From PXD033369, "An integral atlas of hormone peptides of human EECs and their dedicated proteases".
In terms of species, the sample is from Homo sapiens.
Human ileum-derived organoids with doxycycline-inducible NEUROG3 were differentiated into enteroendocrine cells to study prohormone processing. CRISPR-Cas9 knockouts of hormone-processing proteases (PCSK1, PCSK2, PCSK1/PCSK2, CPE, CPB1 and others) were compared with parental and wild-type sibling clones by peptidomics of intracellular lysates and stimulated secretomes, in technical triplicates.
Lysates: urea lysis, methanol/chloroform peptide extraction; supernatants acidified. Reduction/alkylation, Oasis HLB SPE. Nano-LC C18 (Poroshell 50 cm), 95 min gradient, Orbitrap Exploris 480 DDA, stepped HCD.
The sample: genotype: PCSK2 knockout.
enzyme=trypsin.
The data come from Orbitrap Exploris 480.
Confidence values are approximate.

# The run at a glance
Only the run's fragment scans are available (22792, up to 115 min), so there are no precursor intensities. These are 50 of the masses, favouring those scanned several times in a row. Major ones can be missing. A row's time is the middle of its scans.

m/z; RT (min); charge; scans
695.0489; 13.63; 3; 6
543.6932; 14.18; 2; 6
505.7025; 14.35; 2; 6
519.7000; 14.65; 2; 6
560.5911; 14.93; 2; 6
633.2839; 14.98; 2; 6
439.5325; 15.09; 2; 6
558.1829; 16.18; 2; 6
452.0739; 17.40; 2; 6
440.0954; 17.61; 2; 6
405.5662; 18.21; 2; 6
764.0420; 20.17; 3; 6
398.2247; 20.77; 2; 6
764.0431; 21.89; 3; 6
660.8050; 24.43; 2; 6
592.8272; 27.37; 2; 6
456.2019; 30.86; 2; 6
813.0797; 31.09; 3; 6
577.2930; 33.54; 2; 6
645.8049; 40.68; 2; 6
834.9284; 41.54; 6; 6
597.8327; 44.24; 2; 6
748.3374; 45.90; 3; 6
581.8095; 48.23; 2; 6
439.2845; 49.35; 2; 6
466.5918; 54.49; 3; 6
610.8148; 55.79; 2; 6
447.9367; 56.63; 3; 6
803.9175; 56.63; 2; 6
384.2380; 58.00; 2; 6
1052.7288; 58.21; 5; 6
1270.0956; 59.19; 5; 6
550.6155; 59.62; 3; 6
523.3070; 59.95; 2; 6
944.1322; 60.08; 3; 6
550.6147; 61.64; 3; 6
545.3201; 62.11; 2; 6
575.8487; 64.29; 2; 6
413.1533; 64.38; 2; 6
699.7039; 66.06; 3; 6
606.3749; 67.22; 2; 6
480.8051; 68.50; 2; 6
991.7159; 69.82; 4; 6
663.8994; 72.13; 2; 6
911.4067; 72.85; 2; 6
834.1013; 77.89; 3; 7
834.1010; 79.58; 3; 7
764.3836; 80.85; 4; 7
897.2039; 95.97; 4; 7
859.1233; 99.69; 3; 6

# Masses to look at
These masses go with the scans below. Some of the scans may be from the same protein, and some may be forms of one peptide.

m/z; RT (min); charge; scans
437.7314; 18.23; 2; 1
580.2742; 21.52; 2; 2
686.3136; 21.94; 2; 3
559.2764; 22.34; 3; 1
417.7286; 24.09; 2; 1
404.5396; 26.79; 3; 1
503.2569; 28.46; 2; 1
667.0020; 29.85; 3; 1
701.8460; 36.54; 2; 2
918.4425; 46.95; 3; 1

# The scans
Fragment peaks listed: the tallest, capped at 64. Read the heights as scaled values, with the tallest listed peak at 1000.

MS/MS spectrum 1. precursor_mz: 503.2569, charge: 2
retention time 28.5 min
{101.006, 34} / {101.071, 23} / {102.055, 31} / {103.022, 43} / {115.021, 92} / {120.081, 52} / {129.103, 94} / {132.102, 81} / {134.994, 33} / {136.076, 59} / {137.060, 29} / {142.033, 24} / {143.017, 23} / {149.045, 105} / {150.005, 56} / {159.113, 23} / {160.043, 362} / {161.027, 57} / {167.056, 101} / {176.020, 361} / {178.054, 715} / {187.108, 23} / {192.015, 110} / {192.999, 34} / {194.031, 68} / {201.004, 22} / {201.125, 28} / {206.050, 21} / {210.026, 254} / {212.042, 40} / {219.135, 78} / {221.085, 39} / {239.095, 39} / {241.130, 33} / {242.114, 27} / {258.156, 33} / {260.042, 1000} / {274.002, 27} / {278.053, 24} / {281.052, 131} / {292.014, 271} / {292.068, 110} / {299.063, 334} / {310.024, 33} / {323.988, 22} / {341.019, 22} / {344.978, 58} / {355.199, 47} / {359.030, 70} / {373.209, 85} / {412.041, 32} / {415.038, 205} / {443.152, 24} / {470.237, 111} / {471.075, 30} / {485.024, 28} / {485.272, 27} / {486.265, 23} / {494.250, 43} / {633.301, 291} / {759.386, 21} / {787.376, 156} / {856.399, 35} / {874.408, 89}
Rank 1: TRPDYPGSL
Confidence: 0.99
Fragment ions:
b5: 633.301
b7: 787.376
b4: 470.237
b8: 874.408
y4: 373.209
y1: 132.102
y2: 219.135
imm. Y: 136.076
y4-H2O: 355.199
parent-H2O(2+): 494.250
b8-H2O: 856.399
b2: 258.156
b2-NH3: 241.130
y2-H2O: 201.125
a7: 759.386

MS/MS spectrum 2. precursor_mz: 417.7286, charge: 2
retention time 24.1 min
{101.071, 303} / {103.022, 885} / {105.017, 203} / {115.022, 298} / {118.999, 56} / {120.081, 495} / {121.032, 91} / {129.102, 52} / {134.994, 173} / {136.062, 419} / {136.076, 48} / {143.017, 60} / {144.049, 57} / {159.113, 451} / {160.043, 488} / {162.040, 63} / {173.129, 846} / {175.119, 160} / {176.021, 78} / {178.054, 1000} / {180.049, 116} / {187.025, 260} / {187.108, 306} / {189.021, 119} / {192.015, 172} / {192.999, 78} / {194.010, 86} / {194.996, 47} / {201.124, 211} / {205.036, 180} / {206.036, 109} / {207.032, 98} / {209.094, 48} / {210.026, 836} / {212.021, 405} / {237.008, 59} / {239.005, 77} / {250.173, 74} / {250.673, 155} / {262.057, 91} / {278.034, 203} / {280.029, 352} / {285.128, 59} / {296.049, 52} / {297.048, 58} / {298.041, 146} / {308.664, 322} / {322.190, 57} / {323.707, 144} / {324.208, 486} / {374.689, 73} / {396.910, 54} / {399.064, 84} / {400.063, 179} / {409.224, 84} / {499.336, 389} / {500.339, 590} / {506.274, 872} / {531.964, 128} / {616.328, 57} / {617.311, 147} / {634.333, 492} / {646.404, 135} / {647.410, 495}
Rank 1: SIQPSFR
Confidence: 0.98
Fragment ions:
y4: 506.274
a2: 173.129
imm. F: 120.081
y5: 634.333
y5-H2O(2+): 308.664
imm. Q: 101.071
b2: 201.124
y1: 175.119
y5-NH3: 617.311
y3: 409.224
y2: 322.190
y5-H2O: 616.328

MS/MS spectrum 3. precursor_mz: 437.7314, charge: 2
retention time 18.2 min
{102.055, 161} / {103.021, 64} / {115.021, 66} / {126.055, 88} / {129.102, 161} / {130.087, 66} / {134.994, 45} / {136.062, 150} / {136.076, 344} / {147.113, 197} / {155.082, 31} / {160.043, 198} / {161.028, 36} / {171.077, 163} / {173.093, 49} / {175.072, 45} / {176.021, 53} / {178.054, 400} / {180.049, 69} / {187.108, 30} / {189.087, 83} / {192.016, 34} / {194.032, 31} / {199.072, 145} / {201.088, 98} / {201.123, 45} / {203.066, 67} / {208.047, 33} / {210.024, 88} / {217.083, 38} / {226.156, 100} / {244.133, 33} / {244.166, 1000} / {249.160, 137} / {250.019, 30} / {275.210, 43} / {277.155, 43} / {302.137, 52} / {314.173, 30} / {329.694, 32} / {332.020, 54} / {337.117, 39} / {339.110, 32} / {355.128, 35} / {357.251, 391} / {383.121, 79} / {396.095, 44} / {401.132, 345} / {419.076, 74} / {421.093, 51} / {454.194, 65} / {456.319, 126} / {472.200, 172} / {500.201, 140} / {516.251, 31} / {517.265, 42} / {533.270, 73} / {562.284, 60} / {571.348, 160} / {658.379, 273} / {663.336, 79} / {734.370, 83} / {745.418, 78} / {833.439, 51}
Rank 1: ESSDVLPK
Confidence: 0.99
Fragment ions:
y2: 244.166
y3: 357.251
b4-H2O: 401.132
y6: 658.379
y1: 147.113
y1-H2O: 129.102
a1: 102.055
y5: 571.348
b2-H2O: 199.072
b5-H2O: 500.201
y4: 456.319
y2-H2O: 226.156
a2: 189.087
y7: 745.418
internal SD: 203.066
y1-NH3: 130.087
internal SDV: 302.137
internal SS: 175.072
b2: 217.083
y6(2+): 329.694

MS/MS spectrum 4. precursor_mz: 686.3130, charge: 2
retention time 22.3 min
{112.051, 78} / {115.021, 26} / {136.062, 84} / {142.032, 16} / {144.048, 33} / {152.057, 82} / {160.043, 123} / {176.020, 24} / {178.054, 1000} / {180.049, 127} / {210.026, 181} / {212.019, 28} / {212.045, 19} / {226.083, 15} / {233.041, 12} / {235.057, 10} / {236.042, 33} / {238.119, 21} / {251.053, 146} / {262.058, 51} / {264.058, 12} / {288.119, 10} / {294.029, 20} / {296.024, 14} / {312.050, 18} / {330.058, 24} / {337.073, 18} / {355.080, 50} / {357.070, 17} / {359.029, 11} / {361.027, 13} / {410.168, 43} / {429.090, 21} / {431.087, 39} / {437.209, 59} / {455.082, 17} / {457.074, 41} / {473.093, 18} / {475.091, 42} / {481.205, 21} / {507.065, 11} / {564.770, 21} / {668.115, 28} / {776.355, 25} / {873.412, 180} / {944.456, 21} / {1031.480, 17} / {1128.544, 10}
Rank 1: [+42.0106]-SNPSAPPPYEDR
Confidence: 0.90
Fragment ions:
y7: 873.412
y7(2+): 437.209
b4-H2O: 410.168
y6: 776.355
y10(2+): 564.770
b5-H2O: 481.205
y8: 944.456
y9: 1031.480
b2-H2O: 226.083
y10: 1128.544

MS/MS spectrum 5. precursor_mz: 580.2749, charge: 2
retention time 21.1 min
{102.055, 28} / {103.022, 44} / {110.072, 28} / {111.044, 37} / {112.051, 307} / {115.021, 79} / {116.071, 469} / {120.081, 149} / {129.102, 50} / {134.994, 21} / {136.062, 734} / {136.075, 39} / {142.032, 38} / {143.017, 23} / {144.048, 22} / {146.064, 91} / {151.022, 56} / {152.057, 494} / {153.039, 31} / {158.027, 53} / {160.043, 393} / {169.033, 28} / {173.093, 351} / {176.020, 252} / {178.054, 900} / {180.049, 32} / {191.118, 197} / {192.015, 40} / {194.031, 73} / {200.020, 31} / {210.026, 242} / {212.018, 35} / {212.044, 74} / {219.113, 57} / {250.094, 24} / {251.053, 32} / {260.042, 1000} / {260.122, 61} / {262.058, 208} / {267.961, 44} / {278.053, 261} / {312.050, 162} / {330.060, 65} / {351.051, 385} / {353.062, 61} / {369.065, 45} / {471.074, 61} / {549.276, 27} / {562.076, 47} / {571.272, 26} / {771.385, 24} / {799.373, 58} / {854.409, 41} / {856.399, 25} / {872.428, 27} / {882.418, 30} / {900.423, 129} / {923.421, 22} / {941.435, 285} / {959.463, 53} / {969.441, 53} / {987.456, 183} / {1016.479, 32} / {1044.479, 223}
Rank 1: AFSSRSYTSGP
Confidence: 0.99
Fragment ions:
y1: 116.071
y2: 173.093
y9: 941.435
b10: 1044.479
a2: 191.118
b9: 987.456
imm. F: 120.081
b8: 900.423
y3: 260.122
b7: 799.373
b2: 219.113
a9: 959.463
b9-H2O: 969.441
y8: 854.409
imm. Y: 136.075
a10: 1016.479
b8-H2O: 882.418
b5: 549.276
a8: 872.428
parent-H2O(2+): 571.272
a7: 771.385
y9-H2O: 923.421

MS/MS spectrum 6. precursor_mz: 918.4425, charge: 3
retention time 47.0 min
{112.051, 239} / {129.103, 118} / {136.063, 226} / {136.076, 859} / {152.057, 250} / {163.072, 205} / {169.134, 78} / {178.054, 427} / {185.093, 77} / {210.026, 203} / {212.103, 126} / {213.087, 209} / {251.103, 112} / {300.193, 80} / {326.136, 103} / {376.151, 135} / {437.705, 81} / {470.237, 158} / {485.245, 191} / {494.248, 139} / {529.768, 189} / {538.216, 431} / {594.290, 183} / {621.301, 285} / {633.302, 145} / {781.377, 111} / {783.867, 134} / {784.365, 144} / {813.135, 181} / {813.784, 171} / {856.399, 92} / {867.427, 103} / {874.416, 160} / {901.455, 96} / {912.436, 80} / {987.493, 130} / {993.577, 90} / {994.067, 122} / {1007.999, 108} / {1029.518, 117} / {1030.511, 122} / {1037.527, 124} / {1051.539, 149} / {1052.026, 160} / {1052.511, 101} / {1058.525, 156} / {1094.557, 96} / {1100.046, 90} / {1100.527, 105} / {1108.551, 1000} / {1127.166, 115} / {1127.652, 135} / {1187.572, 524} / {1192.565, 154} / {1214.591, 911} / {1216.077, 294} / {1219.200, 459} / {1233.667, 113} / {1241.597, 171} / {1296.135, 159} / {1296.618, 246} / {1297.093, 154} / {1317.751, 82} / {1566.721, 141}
Against scan 1, the neutral mass is about 1747.81 Da heavier. Shared peaks include that scan's b4, b5 and b8.
Rank 1: TRPDYPGSLAEPNYPRSLSNPDYSG
Confidence: 0.99
Fragment ions:
b20(2+): 1108.551
b22(2+): 1214.591
imm. Y: 136.076
b11: 1187.572
y5: 538.216
internal PD: 213.087
y2: 163.072
b9-H2O(2+): 485.245
b10(2+): 529.768
b11(2+): 594.290
b8: 874.416
b4: 470.237
b10: 1058.525
y11: 1192.565
b5: 633.302
y14(2+)+i: 784.365
y14: 1566.721
b9(2+): 494.248
internal PDY: 376.151
y14(2+): 783.867
b9: 987.493
internal PN: 212.103
internal YS: 251.103
b14(2+): 781.377
b18(2+): 1007.999
y3: 326.136
b8-H2O: 856.399
b8(2+): 437.705
parent-H2O(3+): 912.436
internal PD-CO: 185.093

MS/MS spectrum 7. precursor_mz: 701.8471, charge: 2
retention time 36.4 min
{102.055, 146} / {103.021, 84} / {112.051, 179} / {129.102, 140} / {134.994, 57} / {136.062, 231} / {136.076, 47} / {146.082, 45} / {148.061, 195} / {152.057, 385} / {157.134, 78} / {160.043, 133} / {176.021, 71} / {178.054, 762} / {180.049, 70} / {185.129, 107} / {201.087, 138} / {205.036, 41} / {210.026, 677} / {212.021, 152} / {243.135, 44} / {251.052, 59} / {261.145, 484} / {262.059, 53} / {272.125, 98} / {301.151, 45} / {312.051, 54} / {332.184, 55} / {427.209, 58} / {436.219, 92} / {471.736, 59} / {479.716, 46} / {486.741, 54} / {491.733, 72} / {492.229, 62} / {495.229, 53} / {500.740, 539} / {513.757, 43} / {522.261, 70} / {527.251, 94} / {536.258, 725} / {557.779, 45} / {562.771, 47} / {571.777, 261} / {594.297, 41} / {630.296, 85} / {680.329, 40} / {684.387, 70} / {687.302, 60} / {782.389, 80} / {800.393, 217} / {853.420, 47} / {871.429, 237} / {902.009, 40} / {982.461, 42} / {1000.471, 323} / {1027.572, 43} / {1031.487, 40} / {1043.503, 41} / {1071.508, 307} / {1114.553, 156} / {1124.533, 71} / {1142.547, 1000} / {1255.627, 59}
Rank 1: ENSREALAEAALE
Confidence: 0.99
Fragment ions:
b11: 1142.547
b10(2+): 536.258
b9(2+): 500.740
y2: 261.145
b9: 1000.471
b10: 1071.508
b11(2+): 571.777
b8: 871.429
b7: 800.393
y1: 148.061
a11: 1114.553
a1: 102.055
internal EA: 201.087
internal AL: 185.129
internal AEA: 272.125
b10-H2O(2+): 527.251
b8(2+): 436.219
b7-H2O: 782.389
internal AL-CO: 157.134
b9-H2O(2+): 491.733
b11-H2O: 1124.533
b9-NH3(2+): 492.229
b6: 687.302
b12: 1255.627
b8-H2O(2+): 427.209
y3: 332.184
b11-H2O(2+): 562.771
b8-H2O: 853.420
y2-H2O: 243.135
b9-H2O: 982.461

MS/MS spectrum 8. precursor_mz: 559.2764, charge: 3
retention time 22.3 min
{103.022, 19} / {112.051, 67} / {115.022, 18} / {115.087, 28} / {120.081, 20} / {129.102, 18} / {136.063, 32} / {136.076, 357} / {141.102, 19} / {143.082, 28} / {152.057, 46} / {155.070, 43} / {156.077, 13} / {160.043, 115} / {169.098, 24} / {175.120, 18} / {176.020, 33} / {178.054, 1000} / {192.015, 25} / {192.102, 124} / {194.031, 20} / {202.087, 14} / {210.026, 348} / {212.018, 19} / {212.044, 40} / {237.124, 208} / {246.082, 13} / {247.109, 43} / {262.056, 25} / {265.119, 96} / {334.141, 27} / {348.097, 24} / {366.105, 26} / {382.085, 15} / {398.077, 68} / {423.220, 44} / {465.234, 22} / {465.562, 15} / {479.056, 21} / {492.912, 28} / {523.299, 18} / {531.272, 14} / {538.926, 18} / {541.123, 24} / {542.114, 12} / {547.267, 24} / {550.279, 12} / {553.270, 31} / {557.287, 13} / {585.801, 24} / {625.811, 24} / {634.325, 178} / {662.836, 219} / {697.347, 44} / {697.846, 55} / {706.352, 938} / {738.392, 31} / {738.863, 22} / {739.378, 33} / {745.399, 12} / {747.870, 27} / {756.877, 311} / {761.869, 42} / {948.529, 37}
Rank 1: YTSGPGSRISSSSFSR
Confidence: 0.99
Fragment ions:
y14(2+): 706.352
imm. Y: 136.076
y15(2+): 756.877
y13(2+): 662.836
a2: 237.124
y12(2+): 634.325
b2: 265.119
y14-NH3(2+): 697.846
y14-H2O(2+): 697.347
b2-H2O: 247.109
parent-H2O(3+): 553.270
b3-H2O: 334.141
y15-H2O(2+): 747.870
y12-NH3(2+): 625.811
y11(2+): 585.801
b11(2+): 547.267
imm. F: 120.081
y1: 175.120
y10(2+): 557.287

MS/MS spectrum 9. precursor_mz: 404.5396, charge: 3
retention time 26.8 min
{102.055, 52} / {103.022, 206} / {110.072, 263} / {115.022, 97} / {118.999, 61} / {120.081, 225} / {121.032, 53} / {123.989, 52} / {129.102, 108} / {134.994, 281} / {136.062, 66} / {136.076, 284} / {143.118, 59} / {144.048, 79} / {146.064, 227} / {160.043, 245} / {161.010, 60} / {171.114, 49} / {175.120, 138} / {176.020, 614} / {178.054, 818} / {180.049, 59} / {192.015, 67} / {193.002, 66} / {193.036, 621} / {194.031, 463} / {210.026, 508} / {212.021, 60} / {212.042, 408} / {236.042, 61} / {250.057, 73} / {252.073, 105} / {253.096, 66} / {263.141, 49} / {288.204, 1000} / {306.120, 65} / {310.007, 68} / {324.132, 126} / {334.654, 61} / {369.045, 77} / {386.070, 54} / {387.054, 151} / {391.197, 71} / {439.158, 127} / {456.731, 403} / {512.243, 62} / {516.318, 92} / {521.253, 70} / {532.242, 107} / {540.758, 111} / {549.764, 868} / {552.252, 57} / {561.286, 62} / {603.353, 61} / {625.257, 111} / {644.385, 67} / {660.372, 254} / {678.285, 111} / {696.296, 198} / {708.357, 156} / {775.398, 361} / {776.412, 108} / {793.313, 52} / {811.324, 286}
Rank 1: LGEHDGSLDLR
Confidence: 0.99
Fragment ions:
y2: 288.204
y10(2+): 549.764
y8(2+): 456.731
y7: 775.398
imm. H: 110.072
y6: 660.372
b7: 696.296
y1: 175.120
internal GEHD: 439.158
internal GEH: 324.132
b7-H2O: 678.285
y10-H2O(2+): 540.758
y4: 516.318
y9(2+): 521.253
internal GEH-H2O: 306.120
y9-H2O(2+): 512.243
y5: 603.353
a2: 143.118
imm. E: 102.055
b2: 171.114

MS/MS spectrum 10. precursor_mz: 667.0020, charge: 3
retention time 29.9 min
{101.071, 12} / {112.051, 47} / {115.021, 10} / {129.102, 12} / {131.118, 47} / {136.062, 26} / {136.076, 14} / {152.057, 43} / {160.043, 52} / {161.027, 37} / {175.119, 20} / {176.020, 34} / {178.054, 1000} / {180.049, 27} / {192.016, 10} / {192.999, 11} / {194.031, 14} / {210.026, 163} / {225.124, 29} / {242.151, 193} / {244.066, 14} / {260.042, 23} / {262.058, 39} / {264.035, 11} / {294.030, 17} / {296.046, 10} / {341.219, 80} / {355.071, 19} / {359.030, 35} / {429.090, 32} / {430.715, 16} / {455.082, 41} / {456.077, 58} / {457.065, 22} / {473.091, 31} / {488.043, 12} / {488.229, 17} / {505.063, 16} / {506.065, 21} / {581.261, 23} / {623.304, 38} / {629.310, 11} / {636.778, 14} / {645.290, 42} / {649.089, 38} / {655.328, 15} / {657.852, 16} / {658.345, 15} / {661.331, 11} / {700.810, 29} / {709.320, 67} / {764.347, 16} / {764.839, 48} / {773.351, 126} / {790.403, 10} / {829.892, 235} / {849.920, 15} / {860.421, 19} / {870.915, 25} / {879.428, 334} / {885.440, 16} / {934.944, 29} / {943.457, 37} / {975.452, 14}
Rank 1: IQVLQQQADDAEERAER
Confidence: 0.99
Fragment ions:
y15(2+): 879.428
y14(2+): 829.892
b2: 242.151
y13(2+): 773.351
b3: 341.219
y12(2+): 709.320
y13-NH3(2+): 764.839
y11(2+): 645.290
y16(2+): 943.457
y16-NH3(2+): 934.944
b2-NH3: 225.124
y12-NH3(2+): 700.810
y15-NH3(2+): 870.915
y10(2+): 581.261
y1: 175.119
y7: 860.421
y8(2+): 488.229
y13-H2O(2+): 764.347
y7(2+): 430.715
y11-NH3(2+): 636.778
y8: 975.452
imm. Q: 101.071
y16(3+): 629.310
parent-NH3(3+): 661.331

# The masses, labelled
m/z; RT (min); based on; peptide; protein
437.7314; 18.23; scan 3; ESSDVLPK; KRT8 (or a close relative)
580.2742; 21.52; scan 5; AFSSRSYTSGP; KRT8 (or a close relative)
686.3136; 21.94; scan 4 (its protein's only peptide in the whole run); [+42.0106]-SNPSAPPPYEDR; TMBIM1 (rests on one peptide)
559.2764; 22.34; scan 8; YTSGPGSRISSSSFSR; KRT8 (or a close relative)
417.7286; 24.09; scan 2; SIQPSFR; TMC5
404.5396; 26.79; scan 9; LGEHDGSLDLR; TMC5
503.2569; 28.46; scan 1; TRPDYPGSL; TMC5
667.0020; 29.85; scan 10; IQVLQQQADDAEERAER; TPM3 (or a close relative)
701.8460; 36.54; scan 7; ENSREALAEAALE; NHERF1
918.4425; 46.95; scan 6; TRPDYPGSLAEPNYPRSLSNPDYSG; TMC5

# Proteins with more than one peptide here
- Scans 1, 2, 6 and 9: 4 peptides of Transmembrane channel-like protein 5 (TMC5, Q6UXY8). These scans cover residues 61-85, 270-276 and 984-994 of its 1006 residues.
- Scans 3, 5 and 8: 3 peptides of Keratin, type II cytoskeletal 8 (KRT8, P05787). These scans cover residues 19-40 and 476-483 of its 483 residues.